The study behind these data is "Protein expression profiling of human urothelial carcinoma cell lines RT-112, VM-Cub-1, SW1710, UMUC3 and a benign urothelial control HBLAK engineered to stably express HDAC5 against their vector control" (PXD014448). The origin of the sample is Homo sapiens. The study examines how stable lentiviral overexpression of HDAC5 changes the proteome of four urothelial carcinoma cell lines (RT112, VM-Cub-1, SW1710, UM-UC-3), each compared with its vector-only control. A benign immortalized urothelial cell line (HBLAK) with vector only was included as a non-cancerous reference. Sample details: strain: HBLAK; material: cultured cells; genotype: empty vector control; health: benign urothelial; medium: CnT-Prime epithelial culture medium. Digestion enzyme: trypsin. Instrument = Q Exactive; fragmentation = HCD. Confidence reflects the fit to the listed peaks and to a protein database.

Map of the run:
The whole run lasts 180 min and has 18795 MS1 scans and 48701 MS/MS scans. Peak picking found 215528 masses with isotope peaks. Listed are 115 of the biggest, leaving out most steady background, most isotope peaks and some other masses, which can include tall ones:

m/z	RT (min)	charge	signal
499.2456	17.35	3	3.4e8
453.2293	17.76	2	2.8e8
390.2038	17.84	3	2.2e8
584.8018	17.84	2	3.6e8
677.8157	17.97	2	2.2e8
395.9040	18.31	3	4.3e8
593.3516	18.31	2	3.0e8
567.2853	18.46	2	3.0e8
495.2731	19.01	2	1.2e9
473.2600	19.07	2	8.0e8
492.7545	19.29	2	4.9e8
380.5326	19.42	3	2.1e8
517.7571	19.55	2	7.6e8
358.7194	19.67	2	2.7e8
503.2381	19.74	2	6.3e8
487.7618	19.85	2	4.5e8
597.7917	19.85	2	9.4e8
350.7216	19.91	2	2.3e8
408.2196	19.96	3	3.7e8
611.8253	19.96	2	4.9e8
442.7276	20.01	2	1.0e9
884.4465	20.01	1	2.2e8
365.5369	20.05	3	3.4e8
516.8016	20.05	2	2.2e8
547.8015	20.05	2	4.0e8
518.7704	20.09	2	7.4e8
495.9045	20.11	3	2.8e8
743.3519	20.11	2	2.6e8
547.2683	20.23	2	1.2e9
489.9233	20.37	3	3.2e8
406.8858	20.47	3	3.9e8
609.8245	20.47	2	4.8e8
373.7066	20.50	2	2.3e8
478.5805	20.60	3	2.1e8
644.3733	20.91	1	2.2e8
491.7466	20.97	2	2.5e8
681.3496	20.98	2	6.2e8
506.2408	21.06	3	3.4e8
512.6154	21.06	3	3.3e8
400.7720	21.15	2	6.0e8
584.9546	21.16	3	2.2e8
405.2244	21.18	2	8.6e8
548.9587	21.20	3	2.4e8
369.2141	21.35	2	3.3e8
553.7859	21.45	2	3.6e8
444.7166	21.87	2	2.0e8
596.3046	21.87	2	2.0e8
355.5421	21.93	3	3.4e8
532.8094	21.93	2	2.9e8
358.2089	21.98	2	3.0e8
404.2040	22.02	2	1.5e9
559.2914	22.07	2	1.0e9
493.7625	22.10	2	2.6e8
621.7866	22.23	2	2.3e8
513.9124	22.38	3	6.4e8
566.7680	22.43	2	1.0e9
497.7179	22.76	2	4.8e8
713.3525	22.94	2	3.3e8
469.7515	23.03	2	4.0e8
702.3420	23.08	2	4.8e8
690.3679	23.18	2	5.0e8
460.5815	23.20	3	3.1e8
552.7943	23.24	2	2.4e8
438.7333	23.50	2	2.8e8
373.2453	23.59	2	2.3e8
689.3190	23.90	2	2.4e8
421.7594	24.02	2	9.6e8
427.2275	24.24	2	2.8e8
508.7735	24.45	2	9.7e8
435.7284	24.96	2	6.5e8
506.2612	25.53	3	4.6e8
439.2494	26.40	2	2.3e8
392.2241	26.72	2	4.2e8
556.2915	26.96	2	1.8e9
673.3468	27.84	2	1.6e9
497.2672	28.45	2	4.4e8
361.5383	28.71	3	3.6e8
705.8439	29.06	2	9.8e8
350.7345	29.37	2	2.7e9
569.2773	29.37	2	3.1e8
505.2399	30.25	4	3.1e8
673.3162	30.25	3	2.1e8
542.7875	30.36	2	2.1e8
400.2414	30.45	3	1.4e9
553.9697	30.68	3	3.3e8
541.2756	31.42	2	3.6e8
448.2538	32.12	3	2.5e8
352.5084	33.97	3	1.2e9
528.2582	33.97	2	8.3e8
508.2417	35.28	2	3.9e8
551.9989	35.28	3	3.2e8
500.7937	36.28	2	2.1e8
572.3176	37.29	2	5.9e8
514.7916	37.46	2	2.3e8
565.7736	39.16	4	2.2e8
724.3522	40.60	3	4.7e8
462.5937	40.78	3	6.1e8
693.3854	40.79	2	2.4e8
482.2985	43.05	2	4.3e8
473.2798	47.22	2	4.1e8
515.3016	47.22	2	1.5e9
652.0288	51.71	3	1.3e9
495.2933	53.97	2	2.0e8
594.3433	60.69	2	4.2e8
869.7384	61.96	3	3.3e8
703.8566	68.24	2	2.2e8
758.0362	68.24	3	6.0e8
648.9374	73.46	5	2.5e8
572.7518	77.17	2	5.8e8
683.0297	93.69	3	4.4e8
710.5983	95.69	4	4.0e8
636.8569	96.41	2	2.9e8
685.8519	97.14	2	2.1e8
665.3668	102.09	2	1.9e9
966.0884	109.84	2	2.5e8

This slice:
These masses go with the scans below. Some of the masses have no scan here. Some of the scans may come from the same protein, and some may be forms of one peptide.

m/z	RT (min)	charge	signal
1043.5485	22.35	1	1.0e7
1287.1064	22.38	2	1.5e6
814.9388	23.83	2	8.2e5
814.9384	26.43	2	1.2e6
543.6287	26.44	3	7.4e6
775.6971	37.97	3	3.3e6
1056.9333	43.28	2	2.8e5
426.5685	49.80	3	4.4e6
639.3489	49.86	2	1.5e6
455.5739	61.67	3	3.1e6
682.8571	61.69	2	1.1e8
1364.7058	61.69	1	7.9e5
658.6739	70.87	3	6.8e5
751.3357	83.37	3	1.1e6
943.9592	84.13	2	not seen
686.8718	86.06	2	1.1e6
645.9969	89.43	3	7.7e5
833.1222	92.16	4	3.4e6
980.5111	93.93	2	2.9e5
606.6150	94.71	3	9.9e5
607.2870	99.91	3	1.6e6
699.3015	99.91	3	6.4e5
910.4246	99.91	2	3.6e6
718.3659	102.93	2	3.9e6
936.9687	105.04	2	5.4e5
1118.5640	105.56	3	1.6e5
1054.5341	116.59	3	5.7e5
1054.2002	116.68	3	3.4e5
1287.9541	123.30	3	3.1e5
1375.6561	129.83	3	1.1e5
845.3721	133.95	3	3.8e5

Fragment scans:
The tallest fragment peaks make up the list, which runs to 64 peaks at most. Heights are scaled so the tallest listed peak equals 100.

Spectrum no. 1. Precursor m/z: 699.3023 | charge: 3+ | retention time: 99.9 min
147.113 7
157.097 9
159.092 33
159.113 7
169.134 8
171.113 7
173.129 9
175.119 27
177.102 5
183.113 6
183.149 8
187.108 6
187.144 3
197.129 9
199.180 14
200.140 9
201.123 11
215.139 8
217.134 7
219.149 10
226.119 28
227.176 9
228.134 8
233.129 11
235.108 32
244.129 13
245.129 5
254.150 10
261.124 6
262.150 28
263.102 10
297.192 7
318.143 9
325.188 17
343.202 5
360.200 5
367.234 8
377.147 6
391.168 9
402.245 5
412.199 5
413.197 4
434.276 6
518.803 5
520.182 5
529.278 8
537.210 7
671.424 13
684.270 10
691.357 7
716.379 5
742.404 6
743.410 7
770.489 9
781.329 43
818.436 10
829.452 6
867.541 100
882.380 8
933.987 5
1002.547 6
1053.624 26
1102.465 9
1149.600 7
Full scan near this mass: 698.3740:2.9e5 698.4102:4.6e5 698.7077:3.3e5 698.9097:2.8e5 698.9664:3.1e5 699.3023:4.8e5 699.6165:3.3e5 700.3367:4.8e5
Fragment assignments: y1 +R at 175.119, y2 +S at 262.150, y4 +C(cam)D at 537.210, y5 +F at 684.270, y6 +P at 781.329, y6 2+ at 391.168, y7 +T at 882.380, y9 +GY at 1102.465, b2 +DF at 263.102, b3 +N at 377.147, y2-NH3 at 245.129, y4-NH3 at 520.182, a2 at 235.108, int. GAP at 226.119, int. PYG at 318.143
Best hit: DFNLDGAPYGYTPFC(cam)DSR picked at isotope +1
Estimated probability: 0.90

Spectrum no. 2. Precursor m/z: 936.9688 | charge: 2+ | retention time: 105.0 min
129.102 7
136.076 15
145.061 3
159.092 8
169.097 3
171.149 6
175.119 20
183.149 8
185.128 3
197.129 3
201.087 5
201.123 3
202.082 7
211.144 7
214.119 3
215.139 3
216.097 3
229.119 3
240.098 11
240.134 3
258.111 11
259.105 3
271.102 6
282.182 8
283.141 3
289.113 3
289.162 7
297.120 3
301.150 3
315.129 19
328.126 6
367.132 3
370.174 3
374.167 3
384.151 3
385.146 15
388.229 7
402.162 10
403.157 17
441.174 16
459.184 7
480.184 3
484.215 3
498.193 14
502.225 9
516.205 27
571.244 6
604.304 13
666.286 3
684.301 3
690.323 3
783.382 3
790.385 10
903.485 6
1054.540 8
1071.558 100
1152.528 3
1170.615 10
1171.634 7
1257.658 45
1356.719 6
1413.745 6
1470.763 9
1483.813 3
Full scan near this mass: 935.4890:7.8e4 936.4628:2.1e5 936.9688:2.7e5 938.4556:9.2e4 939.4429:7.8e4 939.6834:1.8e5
Fragment assignments: y1 +R at 175.119, y2 +N at 289.162, y3 +V at 388.229, y5 +SE at 604.304, y6 +W at 790.385, y9 +PAL at 1071.558, y10 +V at 1170.615, y11 +S at 1257.658, y12 +V at 1356.719, y13 +G at 1413.745, y14 +G at 1470.763, b2 +(carb)-AS at 202.082, b3 +G at 259.105, b5 +GS at 403.157, y9-NH3 at 1054.540, b5-H2O at 385.146, int. SG at 145.061, int. PA at 169.097, int. AL at 185.128, int. VP at 197.129, int. EV-CO at 201.123, int. VN at 214.119, int. EV at 229.119, int. PAL at 282.182, int. SGGS at 289.113, int. SGGV at 301.150, int. WSEV at 502.225, immonium W at 159.092
Best hit: (carb)-ASGGSGGVSVPALWSEVNR
Estimated probability: 0.85

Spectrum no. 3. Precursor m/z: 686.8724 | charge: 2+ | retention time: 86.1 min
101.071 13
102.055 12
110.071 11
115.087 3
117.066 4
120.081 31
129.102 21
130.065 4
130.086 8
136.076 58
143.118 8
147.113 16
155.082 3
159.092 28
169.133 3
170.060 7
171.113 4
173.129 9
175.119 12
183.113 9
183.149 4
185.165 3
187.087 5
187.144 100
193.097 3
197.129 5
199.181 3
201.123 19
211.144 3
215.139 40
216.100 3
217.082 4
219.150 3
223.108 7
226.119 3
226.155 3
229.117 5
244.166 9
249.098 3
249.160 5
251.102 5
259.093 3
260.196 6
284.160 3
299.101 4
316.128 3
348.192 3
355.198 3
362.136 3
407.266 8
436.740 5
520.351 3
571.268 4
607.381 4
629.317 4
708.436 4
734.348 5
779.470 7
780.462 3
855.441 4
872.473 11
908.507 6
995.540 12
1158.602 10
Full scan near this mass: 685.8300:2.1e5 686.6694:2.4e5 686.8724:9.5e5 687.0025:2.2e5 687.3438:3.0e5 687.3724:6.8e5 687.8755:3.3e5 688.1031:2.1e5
Fragment assignments: y1 +K at 147.113, y2 +I at 260.196, y3 +F at 407.266, y4 +L at 520.351, y5 +S at 607.381, y6 +T at 708.436, y7 +A at 779.470, y8 +E at 908.507, y9 +S at 995.540, y10 +Y at 1158.602, b2 +TL at 215.139, y1-H2O at 129.102, y1-NH3 at 130.086, b2-H2O at 197.129, a2 at 187.144, int. SL-CO at 173.129, int. SL-H2O at 183.113, int. SL at 201.123, int. SE at 217.082, int. YS-CO at 223.108, int. YS at 251.102, int. SLF at 348.192, immonium E at 102.055, immonium F at 120.081, immonium Y at 136.076
Best hit: TLYSEATSLFIK
Estimated probability: 0.99

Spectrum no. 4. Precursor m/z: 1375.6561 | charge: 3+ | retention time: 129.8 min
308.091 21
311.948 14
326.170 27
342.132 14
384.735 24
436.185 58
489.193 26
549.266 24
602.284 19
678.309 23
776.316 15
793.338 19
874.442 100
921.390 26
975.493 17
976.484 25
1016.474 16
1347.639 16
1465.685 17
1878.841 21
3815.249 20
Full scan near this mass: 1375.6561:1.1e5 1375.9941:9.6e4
Fragment assignments: y2 +C(cam)E at 308.091, y3 +K at 436.185, y4 +L at 549.266, y5 +E at 678.309, y7 +PV at 874.442, y8 +T at 975.493, y17 at 1878.841, b7 at 793.338, b8 +Q at 921.390, b7-NH3 at 776.316, b9-H2O at 1016.474, int. VPE at 326.170, int. PEDFI at 602.284
Best hit: SYDDQLAQIAPETVPEDFILGIEDDTSSVTPVELKC(cam)E picked at isotope +1
Estimated probability: 0.90

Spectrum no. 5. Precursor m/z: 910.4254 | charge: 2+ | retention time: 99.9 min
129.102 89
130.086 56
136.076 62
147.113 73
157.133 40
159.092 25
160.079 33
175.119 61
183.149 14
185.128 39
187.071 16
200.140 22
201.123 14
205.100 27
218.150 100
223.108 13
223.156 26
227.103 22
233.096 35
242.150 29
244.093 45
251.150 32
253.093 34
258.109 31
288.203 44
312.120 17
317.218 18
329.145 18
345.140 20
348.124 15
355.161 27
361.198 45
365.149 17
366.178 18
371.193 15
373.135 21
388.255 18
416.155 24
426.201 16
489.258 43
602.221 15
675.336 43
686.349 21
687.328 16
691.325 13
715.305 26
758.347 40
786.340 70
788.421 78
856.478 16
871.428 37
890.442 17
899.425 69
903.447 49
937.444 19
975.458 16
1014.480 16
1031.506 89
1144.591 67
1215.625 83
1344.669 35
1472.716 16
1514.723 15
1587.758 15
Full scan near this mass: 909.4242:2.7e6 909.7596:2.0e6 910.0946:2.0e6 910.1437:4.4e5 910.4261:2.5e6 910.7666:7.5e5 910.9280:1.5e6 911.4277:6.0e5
Fragment assignments: y1 +R at 175.119, y2 +W at 361.198, y3 +Q at 489.258, y4 +W at 675.336, y5 +L at 788.421, y6 +D at 903.447, y7 +Q at 1031.506, y8 +I at 1144.591, y9 +A at 1215.625, y10 +E at 1344.669, y11 +Q at 1472.716, y12 +D at 1587.758, b2 +MT at 233.096, b3 +D at 348.124, y7-NH3 at 1014.480, a2 at 205.100, int. QEA at 329.145, int. TDQ at 345.140, int. DQE at 373.135, immonium W at 159.092
Best hit: MTDQEAIQDLWQWR
Estimated probability: 0.99

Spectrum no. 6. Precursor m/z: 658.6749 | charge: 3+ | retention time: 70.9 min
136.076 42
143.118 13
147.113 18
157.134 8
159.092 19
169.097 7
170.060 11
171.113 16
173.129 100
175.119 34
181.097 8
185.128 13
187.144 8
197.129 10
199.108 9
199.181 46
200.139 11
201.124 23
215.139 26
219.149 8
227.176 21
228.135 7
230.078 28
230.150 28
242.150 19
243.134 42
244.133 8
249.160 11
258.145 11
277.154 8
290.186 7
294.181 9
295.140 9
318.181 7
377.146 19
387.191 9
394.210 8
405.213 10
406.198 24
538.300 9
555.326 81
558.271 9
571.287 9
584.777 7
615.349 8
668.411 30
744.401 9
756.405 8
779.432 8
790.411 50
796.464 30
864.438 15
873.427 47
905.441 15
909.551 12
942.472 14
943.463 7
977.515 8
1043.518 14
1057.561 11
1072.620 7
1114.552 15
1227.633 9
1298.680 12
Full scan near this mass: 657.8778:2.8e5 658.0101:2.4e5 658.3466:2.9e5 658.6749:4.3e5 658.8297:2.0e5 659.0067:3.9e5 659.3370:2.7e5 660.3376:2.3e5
Fragment assignments: y1 +K at 147.113, y5 at 571.287, y6 +K(cam) at 756.405, y8 +GE at 942.472, y9 +T at 1043.518, y10 +A at 1114.552, y11 +L at 1227.633, y12 +A at 1298.680, b2 +TV at 201.124, b17-H2O 2+ at 905.441, a2 at 173.129, int. FVA at 318.181, int. DNF at 377.146, immonium Y at 136.076
Best hit: TVDNFVALATGEK(cam)GFGYK
Estimated probability: 0.70

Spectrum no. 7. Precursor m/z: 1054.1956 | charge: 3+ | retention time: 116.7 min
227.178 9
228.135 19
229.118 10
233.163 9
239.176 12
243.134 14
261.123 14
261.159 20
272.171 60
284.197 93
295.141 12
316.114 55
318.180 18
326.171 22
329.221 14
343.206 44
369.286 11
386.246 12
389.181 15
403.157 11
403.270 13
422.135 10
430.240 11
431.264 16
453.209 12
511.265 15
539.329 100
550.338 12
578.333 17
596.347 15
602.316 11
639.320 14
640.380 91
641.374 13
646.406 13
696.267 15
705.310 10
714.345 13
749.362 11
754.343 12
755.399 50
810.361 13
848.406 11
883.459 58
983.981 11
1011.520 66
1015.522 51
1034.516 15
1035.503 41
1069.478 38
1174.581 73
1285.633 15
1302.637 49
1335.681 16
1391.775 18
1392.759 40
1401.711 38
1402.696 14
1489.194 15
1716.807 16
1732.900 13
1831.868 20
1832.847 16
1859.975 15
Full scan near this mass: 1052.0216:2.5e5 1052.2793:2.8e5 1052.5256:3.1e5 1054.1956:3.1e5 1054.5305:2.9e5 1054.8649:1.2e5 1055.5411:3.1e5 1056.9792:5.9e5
Fragment assignments: y2 +PR at 272.171, y3 +A at 343.206, y5 +PV at 539.329, y6 +T at 640.380, y7 +D at 755.399, y8 +Q at 883.459, y9 +Q at 1011.520, y10 +Y at 1174.581, y11 +Q at 1302.637, y12 +V at 1401.711, y14 +WE at 1716.807, y15 +D at 1831.868, b3 +LGL at 284.197, y11-NH3 at 1285.633, int. VQ at 228.135, int. EV at 229.118, int. LF-CO at 233.163, int. PY at 261.123, int. LF at 261.159, int. GLLF at 431.264, int. PYLH at 511.265, int. PYLHQ at 639.320
Best hit: LGLLFFPYLHQDWEVQYQQDTPVAPR
Estimated probability: 0.90

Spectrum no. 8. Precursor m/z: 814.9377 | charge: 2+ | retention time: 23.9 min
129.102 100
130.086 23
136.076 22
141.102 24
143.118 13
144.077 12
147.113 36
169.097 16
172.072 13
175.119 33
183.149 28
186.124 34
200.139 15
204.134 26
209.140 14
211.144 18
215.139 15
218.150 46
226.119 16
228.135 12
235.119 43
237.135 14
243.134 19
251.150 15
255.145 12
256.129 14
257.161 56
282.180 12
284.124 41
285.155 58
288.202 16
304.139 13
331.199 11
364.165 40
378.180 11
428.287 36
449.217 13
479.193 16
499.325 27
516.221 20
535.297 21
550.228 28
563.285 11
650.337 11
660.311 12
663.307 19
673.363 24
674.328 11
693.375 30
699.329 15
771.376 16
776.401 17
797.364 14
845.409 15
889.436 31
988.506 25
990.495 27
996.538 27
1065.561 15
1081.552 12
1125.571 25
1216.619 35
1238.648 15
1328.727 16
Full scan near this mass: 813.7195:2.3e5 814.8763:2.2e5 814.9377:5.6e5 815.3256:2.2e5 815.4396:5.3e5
Fragment assignments: y1 +K at 147.113, y2 +G at 204.134, y3 +C(cam) at 364.165, y4 +D at 479.193, y5 +A at 550.228, y6 +I at 663.307, y7 +I at 776.401, y9 +DV at 990.495, y12 +PLK at 1328.727, y1-H2O at 129.102, y1-NH3 at 130.086, y2-H2O at 186.124, b2-NH3 at 284.124
Best hit: (cam)-DKPLKDVIIADC(cam)GK
Estimated probability: 0.45
Not ruled out: DKPLK(cam)DVIIADC(cam)GK (confidence 0.15); DK(cam)PLKDVIIADC(cam)GK (confidence 0.15)
The doubt is over which residue is modified.

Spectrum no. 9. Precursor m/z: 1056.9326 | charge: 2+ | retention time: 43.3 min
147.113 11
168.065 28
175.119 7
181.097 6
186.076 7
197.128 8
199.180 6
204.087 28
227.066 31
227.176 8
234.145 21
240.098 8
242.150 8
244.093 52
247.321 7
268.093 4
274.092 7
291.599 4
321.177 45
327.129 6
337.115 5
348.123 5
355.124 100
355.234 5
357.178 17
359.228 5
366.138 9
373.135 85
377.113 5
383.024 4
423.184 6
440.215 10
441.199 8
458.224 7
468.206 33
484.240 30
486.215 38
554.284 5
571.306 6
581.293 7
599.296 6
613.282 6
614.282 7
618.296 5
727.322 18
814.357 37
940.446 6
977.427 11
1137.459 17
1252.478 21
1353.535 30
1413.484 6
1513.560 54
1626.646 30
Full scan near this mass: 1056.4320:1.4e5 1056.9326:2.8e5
Fragment assignments: no ion series assigned
Best hit: not identified

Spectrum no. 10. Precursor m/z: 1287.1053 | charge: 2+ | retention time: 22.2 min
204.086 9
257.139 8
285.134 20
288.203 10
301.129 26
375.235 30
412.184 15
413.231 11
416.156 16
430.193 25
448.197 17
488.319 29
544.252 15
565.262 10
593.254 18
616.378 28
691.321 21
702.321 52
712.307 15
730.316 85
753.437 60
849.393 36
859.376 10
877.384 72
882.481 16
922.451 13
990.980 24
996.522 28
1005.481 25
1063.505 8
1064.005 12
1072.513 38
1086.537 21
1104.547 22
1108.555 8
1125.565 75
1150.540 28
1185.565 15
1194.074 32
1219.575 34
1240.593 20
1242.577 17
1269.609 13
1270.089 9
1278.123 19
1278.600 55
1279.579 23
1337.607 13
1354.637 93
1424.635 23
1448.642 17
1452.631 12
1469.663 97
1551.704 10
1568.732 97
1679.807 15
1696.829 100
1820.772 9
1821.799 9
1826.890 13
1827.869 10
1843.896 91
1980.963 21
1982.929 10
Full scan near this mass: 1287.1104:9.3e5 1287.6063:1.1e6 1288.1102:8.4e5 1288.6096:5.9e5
Fragment assignments: y2 +LR at 288.203, y3 +S at 375.235, y4 +L at 488.319, y5 +Q at 616.378, y6 +H at 753.437, y7 +E at 882.481, y8 +N at 996.522, y9 +E at 1125.565, y10 +D at 1240.593, y11 +N at 1354.637, y12 +D at 1469.663, y13 +V at 1568.732, y14 +K at 1696.829, y15 +F at 1843.896, y15 2+ at 922.451, y16 +H at 1980.963, y16 2+ at 990.980, y17 2+ +Y at 1072.513, y19 2+ +KD at 1194.074, b4 at 430.193, b5 +Y at 593.254, b6 +H at 730.316, b7 +F at 877.384, b8 +K at 1005.481, b9 +V at 1104.547, b10 +D at 1219.575, b12 +ND at 1448.642, b15 +ENE at 1820.772, y11-NH3 at 1337.607, y12-NH3 at 1452.631, y13-NH3 at 1551.704, y14-NH3 at 1679.807, y17-H2O 2+ at 1063.505, y17-NH3 2+ at 1064.005, y19-NH3 2+ at 1185.565, y20-H2O 2+ at 1242.577, b4-H2O at 412.184, b6-H2O at 712.307, b7-H2O at 859.376, b9-H2O at 1086.537, a5 at 565.262, a6 at 702.321, a7 at 849.393, precursor-NH3 2+ at 1278.600, int. HF-CO at 257.139, int. HF at 285.134, int. YH at 301.129, int. HFK at 413.231, int. DYH at 416.156, int. YHF at 448.197, int. KDYH at 544.252
Best hit: ADKDYHFKVDNDENEHQLSLR
Estimated probability: 0.99

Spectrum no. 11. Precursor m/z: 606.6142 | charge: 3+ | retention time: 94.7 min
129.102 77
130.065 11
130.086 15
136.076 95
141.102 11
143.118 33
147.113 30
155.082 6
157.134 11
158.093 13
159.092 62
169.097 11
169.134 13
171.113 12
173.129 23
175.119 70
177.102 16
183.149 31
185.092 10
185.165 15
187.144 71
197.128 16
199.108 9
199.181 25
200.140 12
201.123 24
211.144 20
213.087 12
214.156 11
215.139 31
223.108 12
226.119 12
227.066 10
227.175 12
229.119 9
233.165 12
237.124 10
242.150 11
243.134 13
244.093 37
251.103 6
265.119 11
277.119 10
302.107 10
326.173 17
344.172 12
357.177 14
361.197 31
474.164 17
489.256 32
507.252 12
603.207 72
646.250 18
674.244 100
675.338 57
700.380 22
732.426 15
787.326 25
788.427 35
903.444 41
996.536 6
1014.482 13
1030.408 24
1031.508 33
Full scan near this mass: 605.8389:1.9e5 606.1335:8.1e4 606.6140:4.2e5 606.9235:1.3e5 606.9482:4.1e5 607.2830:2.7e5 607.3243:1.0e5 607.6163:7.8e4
Compared with scan 5, the neutral mass is about 2.02 Da lighter. Recurring here: scan 5's y1, y2, y3, y4, y5, y6 and y7.
Fragment assignments: y1 +R at 175.119, y2 +W at 361.197, y3 +Q at 489.256, y4 +W at 675.338, y5 +L at 788.427, y6 +D at 903.444, y7 +Q at 1031.508, b4 at 474.164, b5 +E at 603.207, b6 +A at 674.244, b7 +I at 787.326, b9 +QD at 1030.408, y1-NH3 at 158.093, y2-NH3 at 344.172, y7-NH3 at 1014.482, y7-H2O 2+ at 507.252, b2-CH4SO at 185.092, a6 at 646.250, int. DL-CO at 201.123, int. IQ-CO at 214.156, int. DL at 229.119, int. IQ at 242.150, int. QD at 244.093, int. IQD at 357.177, immonium W at 159.092
Best hit: M(ox)TD(-h2o)QEAIQDLWQWR
Estimated probability: 0.60
Not ruled out: M(ox)TDQE(-h2o)AIQDLWQWR (confidence 0.15); M(ox)T(-h2o)DQEAIQDLWQWR (confidence 0.10)
The doubt is over which residue is modified.

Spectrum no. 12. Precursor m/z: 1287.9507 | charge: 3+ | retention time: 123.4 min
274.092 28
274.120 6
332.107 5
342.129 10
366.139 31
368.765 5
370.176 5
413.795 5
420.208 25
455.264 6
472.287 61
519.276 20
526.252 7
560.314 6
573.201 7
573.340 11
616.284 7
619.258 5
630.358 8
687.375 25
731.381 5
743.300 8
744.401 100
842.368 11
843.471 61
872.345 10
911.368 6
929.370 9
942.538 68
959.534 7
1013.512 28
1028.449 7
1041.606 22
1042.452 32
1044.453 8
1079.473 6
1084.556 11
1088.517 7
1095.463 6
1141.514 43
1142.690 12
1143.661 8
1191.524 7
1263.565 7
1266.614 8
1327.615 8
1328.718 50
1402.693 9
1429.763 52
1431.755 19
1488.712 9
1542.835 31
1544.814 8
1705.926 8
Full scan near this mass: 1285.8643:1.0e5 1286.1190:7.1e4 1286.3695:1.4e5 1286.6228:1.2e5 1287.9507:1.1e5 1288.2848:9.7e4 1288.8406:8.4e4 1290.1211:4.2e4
Fragment assignments: y4 at 472.287, y5 +T at 573.340, y6 +G at 630.358, y7 +G at 687.375, y8 +G at 744.401, y9 +V at 843.471, b5 at 526.252, y4-NH3 at 455.264, int. EDS at 332.107, int. PED at 342.129
Best hit: LGEPEDSLGIVSFLC(cam)SEDASYLTGETVM(ox)VGGGTPSRL picked at isotope +2
Estimated probability: 0.55

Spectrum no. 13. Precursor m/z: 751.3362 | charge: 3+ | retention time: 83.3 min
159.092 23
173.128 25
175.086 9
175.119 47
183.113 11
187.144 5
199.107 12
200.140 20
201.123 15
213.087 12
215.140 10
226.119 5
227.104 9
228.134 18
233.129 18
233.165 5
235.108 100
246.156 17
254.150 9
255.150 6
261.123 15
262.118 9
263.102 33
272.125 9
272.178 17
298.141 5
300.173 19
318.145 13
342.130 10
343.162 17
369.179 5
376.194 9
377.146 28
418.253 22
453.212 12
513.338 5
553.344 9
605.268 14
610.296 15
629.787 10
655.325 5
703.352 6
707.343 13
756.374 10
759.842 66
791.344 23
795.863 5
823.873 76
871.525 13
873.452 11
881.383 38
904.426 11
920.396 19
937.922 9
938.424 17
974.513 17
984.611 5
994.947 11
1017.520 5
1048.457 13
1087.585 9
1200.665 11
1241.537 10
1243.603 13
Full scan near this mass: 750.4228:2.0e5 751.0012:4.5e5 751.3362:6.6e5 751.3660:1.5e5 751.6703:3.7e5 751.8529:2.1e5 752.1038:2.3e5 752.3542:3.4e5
Fragment assignments: no ion series assigned
Best hit: no confident match

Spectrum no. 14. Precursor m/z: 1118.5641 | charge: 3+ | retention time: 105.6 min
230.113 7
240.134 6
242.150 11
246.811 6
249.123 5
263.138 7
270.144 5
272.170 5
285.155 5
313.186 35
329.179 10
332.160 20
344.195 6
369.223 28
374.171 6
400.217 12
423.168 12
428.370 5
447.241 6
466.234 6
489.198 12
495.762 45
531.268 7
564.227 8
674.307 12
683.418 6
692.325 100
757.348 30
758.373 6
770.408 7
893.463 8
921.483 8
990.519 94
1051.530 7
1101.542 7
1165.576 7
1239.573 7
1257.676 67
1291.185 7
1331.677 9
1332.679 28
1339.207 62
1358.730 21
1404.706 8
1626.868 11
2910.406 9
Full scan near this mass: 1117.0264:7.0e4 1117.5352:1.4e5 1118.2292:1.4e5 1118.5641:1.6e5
Fragment assignments: y2 +PR at 272.170, y3 +P at 369.223, y8 at 893.463, y8 2+ at 447.241, y9 +P at 990.519, y9 2+ at 495.762, y12 +PAV at 1257.676, y13 +T at 1358.730, b2 +VY at 263.138, b3 +C(cam) at 423.168, int. TPA at 270.144, int. VQT at 329.179
Best hit: VYC(cam)ISDGGQSAVSESLLVQTPAVPPGPC(cam)LPPR picked at isotope +2
Estimated probability: 0.85

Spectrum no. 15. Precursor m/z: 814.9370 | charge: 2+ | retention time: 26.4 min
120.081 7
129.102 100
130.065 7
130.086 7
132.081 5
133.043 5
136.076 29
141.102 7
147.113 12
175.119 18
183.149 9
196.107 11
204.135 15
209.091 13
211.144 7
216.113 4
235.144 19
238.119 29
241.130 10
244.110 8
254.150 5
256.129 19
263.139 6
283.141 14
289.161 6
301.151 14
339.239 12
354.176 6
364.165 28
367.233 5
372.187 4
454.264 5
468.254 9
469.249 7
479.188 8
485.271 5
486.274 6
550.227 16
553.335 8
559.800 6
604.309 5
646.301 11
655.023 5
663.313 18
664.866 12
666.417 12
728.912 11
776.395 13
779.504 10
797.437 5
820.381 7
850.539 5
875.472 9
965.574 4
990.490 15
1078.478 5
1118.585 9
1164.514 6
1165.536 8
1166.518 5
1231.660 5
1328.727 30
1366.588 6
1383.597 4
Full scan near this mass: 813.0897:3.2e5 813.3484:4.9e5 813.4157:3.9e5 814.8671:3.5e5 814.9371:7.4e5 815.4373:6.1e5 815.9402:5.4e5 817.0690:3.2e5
Fragment assignments: y1 +K at 147.113, y2 +G at 204.135, y3 +C(cam) at 364.165, y4 +D at 479.188, y5 +A at 550.227, y6 +I at 663.313, y7 +I at 776.395, y8 +V at 875.472, y9 +D at 990.490, y10 +K at 1118.585, y10 2+ at 559.800, y11 +L at 1231.660, y12 +P at 1328.727, y12 2+ at 664.866, y13 2+ +K at 728.912, b2 +(cam)-DK at 301.151, y1-H2O at 129.102, y1-NH3 at 130.086, b2-H2O at 283.141, int. KPL at 339.239, int. PLKD at 454.264, int. PLKDV at 553.335, int. PLKDVI at 666.417, immonium C(cam) at 133.043
Best hit: (cam)-DKPLKDVIIADC(cam)GK
Estimated probability: 0.90

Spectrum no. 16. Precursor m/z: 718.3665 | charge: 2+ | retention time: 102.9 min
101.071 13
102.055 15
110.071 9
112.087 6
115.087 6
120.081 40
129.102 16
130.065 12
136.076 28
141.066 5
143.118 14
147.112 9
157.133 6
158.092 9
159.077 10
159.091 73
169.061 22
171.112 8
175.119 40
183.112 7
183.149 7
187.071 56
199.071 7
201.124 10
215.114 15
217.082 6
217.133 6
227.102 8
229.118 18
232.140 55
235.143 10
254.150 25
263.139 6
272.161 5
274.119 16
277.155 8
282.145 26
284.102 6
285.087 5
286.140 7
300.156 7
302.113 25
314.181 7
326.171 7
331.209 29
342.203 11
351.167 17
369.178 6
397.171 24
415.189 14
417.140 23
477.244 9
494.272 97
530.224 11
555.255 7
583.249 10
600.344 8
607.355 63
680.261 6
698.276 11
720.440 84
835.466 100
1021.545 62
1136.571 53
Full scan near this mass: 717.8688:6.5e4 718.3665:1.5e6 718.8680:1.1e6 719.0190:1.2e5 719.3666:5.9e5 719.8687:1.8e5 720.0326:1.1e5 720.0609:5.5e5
Fragment assignments: y1 +R at 175.119, y2 +G at 232.140, y3 +V at 331.209, y4 +Y at 494.272, y5 +I at 607.355, y6 +L at 720.440, y7 +D at 835.466, y8 +W at 1021.545, y9 +D at 1136.571, b2 +EG at 187.071, b3 +L at 300.156, y1-NH3 at 158.092, y2-NH3 at 215.114, y3-NH3 at 314.181, y4-NH3 at 477.244, b2-H2O at 169.061, b3-H2O at 282.145, b4-H2O at 397.171, b5-H2O at 583.249, b6-H2O at 698.276, a1 at 102.055, a2 at 159.077, a3 at 272.161, int. GL-CO at 143.118, int. GL at 171.112, int. LD-CO at 201.124, int. LD at 229.118, int. YV-CO at 235.143, int. YV at 263.139, int. DW-CO at 274.119, int. IY at 277.155, int. GLD at 286.140, int. DW at 302.113, int. DLI at 342.203, int. DWD at 417.140, int. LDWD at 530.224, immonium R-NH3 at 112.087, immonium Y at 136.076, immonium W at 159.091
Best hit: EGLDWDLIYVGR
Estimated probability: 0.99

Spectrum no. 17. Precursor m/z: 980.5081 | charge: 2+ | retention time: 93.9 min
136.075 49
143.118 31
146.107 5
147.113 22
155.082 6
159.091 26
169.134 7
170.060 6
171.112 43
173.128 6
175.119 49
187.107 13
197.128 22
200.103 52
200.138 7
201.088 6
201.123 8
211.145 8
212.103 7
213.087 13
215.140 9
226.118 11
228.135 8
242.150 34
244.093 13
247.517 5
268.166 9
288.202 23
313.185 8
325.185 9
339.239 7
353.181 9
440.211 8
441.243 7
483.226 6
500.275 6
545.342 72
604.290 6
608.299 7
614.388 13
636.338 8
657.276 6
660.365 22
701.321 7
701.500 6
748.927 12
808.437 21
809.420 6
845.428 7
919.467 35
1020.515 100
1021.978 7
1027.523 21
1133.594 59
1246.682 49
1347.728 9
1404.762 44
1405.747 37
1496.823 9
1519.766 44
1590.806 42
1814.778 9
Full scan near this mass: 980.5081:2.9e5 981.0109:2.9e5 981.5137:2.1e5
Fragment assignments: y1 +R at 175.119, y2 +L at 288.202, y5 +SGI at 545.342, y6 +D at 660.365, y8 +C(cam)V at 919.467, y9 +T at 1020.515, y10 +I at 1133.594, y11 +L at 1246.682, y12 +T at 1347.728, y13 +G at 1404.762, y14 +D at 1519.766, y15 +A at 1590.806, b2 +GL at 171.112, b3 +A at 242.150, b5 +QA at 441.243, b4-NH3 at 353.181, b9-H2O at 809.420, a2 at 143.118, int. TL-H2O at 197.128, int. AQ at 200.103, int. TL at 215.140, int. ADG at 244.093, int. LAQ at 313.185
Best hit: GLAQADGTLITC(cam)VDSGILR
Estimated probability: 0.90

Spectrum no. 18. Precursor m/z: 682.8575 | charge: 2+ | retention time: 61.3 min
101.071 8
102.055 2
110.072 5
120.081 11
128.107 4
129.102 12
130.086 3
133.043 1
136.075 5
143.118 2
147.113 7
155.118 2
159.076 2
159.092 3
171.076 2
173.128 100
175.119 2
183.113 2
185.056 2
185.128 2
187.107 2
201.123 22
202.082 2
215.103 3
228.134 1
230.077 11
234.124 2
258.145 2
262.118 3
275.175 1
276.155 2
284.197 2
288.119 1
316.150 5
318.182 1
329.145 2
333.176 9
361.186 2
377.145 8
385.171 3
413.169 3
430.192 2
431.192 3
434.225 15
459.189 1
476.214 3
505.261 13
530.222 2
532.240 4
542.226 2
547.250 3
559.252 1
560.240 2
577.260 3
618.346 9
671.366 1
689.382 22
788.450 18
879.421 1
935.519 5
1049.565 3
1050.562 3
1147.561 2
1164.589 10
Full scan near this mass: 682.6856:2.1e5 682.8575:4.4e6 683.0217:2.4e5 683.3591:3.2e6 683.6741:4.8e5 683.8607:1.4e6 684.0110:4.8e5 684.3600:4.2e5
Fragment assignments: y1 +K at 147.113, y2 +E at 276.155, y3 +G at 333.176, y4 +T at 434.225, y5 +A at 505.261, y6 +L at 618.346, y7 +A at 689.382, y8 +V at 788.450, y9 +F at 935.519, y10 +N at 1049.565, y11 +D at 1164.589, b2 +TV at 201.123, b3 +D at 316.150, b4 +N at 430.192, b5 +F at 577.260, y1-H2O at 129.102, y1-NH3 at 130.086, y2-H2O at 258.145, y7-H2O at 671.366, y11-NH3 at 1147.561, b2-H2O at 183.113, b4-NH3 at 413.169, b5-H2O at 559.252, b5-NH3 at 560.240, a2 at 173.128, int. TG at 159.076, int. AL at 185.128, int. VD-CO at 187.107, int. DN-CO at 202.082, int. VD at 215.103, int. DN at 230.077, int. NF-CO at 234.124, int. NF at 262.118, int. VAL at 284.197, int. TGE at 288.119, int. FVA at 318.182, int. VDN at 329.145, int. NFV at 361.186, int. DNF at 377.145, int. VDNF at 476.214, immonium E at 102.055, immonium F at 120.081, y10 M+1 at 1050.562
Best hit: TVDNFVALATGEK
Estimated probability: 0.99

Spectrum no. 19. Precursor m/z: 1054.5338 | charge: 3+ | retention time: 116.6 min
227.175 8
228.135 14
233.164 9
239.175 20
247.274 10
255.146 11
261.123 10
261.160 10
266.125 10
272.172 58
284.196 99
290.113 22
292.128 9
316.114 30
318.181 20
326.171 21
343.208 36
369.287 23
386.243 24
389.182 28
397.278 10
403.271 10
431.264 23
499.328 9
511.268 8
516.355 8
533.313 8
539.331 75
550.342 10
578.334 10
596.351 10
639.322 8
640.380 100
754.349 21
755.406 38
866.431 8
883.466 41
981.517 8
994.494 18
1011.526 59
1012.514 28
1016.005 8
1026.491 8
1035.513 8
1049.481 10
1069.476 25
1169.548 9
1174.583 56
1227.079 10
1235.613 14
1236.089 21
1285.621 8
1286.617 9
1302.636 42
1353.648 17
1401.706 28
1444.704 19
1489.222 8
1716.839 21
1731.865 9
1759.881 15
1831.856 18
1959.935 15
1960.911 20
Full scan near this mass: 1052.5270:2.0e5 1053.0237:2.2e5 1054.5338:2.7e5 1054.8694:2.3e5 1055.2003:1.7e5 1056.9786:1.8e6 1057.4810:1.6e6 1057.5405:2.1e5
Fragment assignments: y2 +PR at 272.172, y3 +A at 343.208, y5 +PV at 539.331, y6 +T at 640.380, y7 +D at 755.406, y8 +Q at 883.466, y9 +Q at 1011.526, y10 +Y at 1174.583, y11 +Q at 1302.636, y12 +V at 1401.706, y14 +WE at 1716.839, y15 +D at 1831.856, y16 +Q at 1959.935, y20 2+ at 1235.613, b3 +LGL at 284.196, b4 +L at 397.278, b14 at 1759.881, y2-NH3 at 255.146, y8-NH3 at 866.431, y9-NH3 at 994.494, y11-NH3 at 1285.621, y20-NH3 2+ at 1227.079, a4 at 369.287, int. LL at 227.175, int. VQ at 228.135, int. LF-CO at 233.164, int. PY at 261.123, int. LF at 261.160, int. HQ at 266.125, int. QY at 292.128, int. GLLF at 431.264, int. PYLH at 511.268, int. PYLHQ at 639.322, int. PYLHQD at 754.349, y11-NH3 M+1 at 1286.617
Best hit: LGLLFFPYLHQDWEVQYQQDTPVAPR picked at isotope +1
Estimated probability: 0.85

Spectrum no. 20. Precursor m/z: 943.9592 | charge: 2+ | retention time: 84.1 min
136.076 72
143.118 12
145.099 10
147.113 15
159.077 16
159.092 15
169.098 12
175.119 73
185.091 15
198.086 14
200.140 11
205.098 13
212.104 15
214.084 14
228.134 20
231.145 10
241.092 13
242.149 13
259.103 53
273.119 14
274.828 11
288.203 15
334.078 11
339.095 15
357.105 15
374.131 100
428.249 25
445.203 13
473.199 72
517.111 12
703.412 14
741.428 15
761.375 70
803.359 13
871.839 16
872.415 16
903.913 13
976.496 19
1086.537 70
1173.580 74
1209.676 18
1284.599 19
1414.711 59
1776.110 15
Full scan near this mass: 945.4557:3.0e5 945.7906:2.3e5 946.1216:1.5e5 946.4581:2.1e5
Fragment assignments: y7 at 761.375, y10 +PLD at 1086.537, y11 +S at 1173.580, y13 +LQ at 1414.711, b2 +(cam)-NS at 259.103, b3 +D at 374.131, b4 +V at 473.199, b12 at 1284.599, b2-H2O at 241.092, b3-NH3 at 357.105, a4 at 445.203, int. SA at 159.077, int. SP at 185.091, int. LQ at 242.149, int. VLQS at 428.249
Best hit: (cam)-NSDVLQSPLDSAARDEL
Estimated probability: 0.35

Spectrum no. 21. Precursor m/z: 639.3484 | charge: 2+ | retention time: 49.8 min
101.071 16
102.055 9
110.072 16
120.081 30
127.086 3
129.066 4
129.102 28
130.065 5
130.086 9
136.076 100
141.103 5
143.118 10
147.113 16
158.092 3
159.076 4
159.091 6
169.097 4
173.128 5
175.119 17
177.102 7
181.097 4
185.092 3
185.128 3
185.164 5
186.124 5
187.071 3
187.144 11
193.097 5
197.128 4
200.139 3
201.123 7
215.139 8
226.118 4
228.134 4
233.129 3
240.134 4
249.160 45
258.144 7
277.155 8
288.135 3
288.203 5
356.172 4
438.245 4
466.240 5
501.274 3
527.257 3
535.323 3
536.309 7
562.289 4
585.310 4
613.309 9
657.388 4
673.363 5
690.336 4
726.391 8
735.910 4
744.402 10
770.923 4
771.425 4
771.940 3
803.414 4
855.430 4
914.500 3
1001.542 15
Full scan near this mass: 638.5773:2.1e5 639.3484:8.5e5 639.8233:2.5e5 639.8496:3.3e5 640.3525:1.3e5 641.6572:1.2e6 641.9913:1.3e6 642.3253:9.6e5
Fragment assignments: y1 +K at 147.113, y4 +FLE at 536.309, y5 +H at 673.363, y6 +A at 744.402, y8 +GI at 914.500, y9 +S at 1001.542, y9 2+ at 501.274, b2 +YL at 277.155, y1-H2O at 129.102, y1-NH3 at 130.086, y2-H2O at 258.144, y6-H2O at 726.391, a2 at 249.160, int. LS-CO at 173.128, int. IA at 185.128, int. LS at 201.123, int. AHF at 356.172, int. HFLE at 527.257, immonium E at 102.055, immonium H at 110.072, immonium F at 120.081, immonium Y at 136.076
Best hit: YLSGIAHFLEK
Estimated probability: 0.99

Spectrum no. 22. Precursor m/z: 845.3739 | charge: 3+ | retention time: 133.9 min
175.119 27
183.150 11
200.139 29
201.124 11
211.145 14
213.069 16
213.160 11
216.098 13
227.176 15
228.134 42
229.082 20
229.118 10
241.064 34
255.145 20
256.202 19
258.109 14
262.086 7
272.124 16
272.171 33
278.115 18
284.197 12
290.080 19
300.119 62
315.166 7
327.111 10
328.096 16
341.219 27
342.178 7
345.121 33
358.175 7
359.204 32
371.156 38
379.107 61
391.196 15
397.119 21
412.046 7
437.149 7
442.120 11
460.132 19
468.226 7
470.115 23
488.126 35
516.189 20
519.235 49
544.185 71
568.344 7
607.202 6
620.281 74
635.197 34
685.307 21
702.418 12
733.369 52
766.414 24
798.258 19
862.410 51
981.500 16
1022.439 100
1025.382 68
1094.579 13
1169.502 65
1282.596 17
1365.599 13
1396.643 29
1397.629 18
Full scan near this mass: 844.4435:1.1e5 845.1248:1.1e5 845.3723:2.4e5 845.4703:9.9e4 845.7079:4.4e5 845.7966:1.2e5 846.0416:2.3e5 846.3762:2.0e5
Fragment assignments: y1 +R at 175.119, y2 +P at 272.171, y3 +S at 359.204, y4 +C(cam) at 519.235, y5 +T at 620.281, y6 +L at 733.369, y7 +E at 862.410, y8 +C(cam) at 1022.439, y9 +F at 1169.502, y10 +L at 1282.596, y11 +N at 1396.643, b2 +C(pyrocam)P at 241.064, b3 +S at 328.096, b4 +C(cam) at 488.126, b5 +F at 635.197, b6 +Y at 798.258, b8 +NL at 1025.382, b11 +LNL at 1365.599, y2-NH3 at 255.145, y3-NH3 at 342.178, b4-H2O at 470.115, a2 at 213.069, a4 at 460.132, a5 at 607.202, int. NL-CO at 200.139, int. LL at 227.176, int. NL at 228.134, int. TC(cam) at 262.086, int. YN at 278.115, int. C(cam)E at 290.080, int. PSC(cam)-H2O at 327.111, int. NLL at 341.219, int. PSC(cam) at 345.121, int. YNL at 391.196, int. FC(cam)E at 437.149
Best hit: C(pyrocam)PSC(cam)FYNLLNLFC(cam)ELTC(cam)SPR
Estimated probability: 0.75

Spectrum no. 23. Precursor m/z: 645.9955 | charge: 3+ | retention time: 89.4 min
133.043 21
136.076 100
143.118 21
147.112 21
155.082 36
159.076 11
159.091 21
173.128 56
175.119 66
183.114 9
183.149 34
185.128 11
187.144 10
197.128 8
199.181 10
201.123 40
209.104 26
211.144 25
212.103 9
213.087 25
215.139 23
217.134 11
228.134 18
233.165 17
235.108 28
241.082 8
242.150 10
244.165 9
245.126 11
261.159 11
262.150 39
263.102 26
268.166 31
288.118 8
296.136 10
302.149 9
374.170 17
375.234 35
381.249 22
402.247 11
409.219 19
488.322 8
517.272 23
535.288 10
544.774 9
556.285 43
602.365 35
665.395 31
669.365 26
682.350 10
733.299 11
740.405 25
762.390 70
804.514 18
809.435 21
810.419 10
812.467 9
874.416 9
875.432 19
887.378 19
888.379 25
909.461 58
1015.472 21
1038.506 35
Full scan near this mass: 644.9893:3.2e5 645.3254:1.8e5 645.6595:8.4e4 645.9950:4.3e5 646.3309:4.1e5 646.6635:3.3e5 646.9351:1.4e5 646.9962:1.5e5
Fragment assignments: y1 +R at 175.119, y2 +S at 262.150, y3 +L at 375.234, y4 +I at 488.322, y5 +N at 602.365, y6 +C(cam) at 762.390, y7 +F at 909.461, y8 +E at 1038.506, b2 +AH at 209.104, b3 +S at 296.136, b4 +L at 409.219, b5 +F at 556.285, b6 +L at 669.365, b7 +A at 740.405, y2-NH3 at 245.126, y12-NH3 2+ at 682.350, b8-H2O at 809.435, int. SAE at 288.118, immonium C(cam) at 133.043
Best hit: AHSLFLASAEFC(cam)NILSR
Estimated probability: 0.99

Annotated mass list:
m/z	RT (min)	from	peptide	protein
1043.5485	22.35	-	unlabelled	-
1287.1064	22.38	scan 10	ADKDYHFKVDNDENEHQLSLR	NPM1
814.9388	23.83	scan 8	(cam)-DKPLKDVIIADC(cam)GK (only a guess)	PPIB, if the peptide is right
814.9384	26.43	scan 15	(cam)-DKPLKDVIIADC(cam)GK	PPIB
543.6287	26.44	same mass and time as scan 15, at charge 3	(cam)-DKPLKDVIIADC(cam)GK	PPIB
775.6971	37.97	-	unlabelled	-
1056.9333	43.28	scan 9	unlabelled	-
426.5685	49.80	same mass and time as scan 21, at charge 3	YLSGIAHFLEK	PMPCA
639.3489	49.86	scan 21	YLSGIAHFLEK	PMPCA
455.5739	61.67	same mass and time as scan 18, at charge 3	TVDNFVALATGEK	PPIB
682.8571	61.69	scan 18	TVDNFVALATGEK	PPIB
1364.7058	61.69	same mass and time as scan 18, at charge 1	TVDNFVALATGEK	PPIB
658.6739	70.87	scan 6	TVDNFVALATGEK(cam)GFGYK (uncertain)	PPIB, if the peptide is right
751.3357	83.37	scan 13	unlabelled	-
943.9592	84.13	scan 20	(cam)-NSDVLQSPLDSAARDEL (only a guess)	COLGALT1, if the peptide is right
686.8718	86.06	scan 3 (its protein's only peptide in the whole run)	TLYSEATSLFIK	THEM4 (rests on one peptide)
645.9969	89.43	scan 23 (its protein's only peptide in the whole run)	AHSLFLASAEFC(cam)NILSR	DAXX (rests on one peptide)
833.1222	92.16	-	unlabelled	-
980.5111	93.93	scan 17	GLAQADGTLITC(cam)VDSGILR	WDR74
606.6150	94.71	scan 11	M(ox)TD(-h2o)QEAIQDLWQWR (site uncertain)	NPM1
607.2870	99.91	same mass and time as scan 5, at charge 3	MTDQEAIQDLWQWR	NPM1
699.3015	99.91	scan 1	DFNLDGAPYGYTPFC(cam)DSR picked at isotope +1	-
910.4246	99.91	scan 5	MTDQEAIQDLWQWR	NPM1
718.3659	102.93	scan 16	EGLDWDLIYVGR	COLGALT1
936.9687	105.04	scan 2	(carb)-ASGGSGGVSVPALWSEVNR	SRP72
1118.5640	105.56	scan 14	VYC(cam)ISDGGQSAVSESLLVQTPAVPPGPC(cam)LPPR picked at isotope +2	FNDC3A
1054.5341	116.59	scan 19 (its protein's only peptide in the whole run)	LGLLFFPYLHQDWEVQYQQDTPVAPR picked at isotope +1	YIF1B (rests on one peptide)
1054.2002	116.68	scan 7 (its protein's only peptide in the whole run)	LGLLFFPYLHQDWEVQYQQDTPVAPR	YIF1B (rests on one peptide)
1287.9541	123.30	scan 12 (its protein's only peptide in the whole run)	LGEPEDSLGIVSFLC(cam)SEDASYLTGETVM(ox)VGGGTPSRL picked at isotope +2 (uncertain)	DHRS4L1, if the peptide is right (rests on one peptide)
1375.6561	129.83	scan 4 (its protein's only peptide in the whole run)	SYDDQLAQIAPETVPEDFILGIEDDTSSVTPVELKC(cam)E picked at isotope +1	MALSU1 (rests on one peptide)
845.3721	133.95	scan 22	C(pyrocam)PSC(cam)FYNLLNLFC(cam)ELTC(cam)SPR (uncertain)	NPC1, if the peptide is right

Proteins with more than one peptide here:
- Scans 5, 10 and 11: 2 peptides of Nucleophosmin (NPM1, P06748). These scans cover residues 25-45 and 278-291 of its 294 residues.
- Scans 15 and 18: 2 peptides of Peptidyl-prolyl cis-trans isomerase B (PPIB, P23284). These scans cover residues 72-84 and 191-204 of its 216 residues. Scans 6 and 8 may belong here too.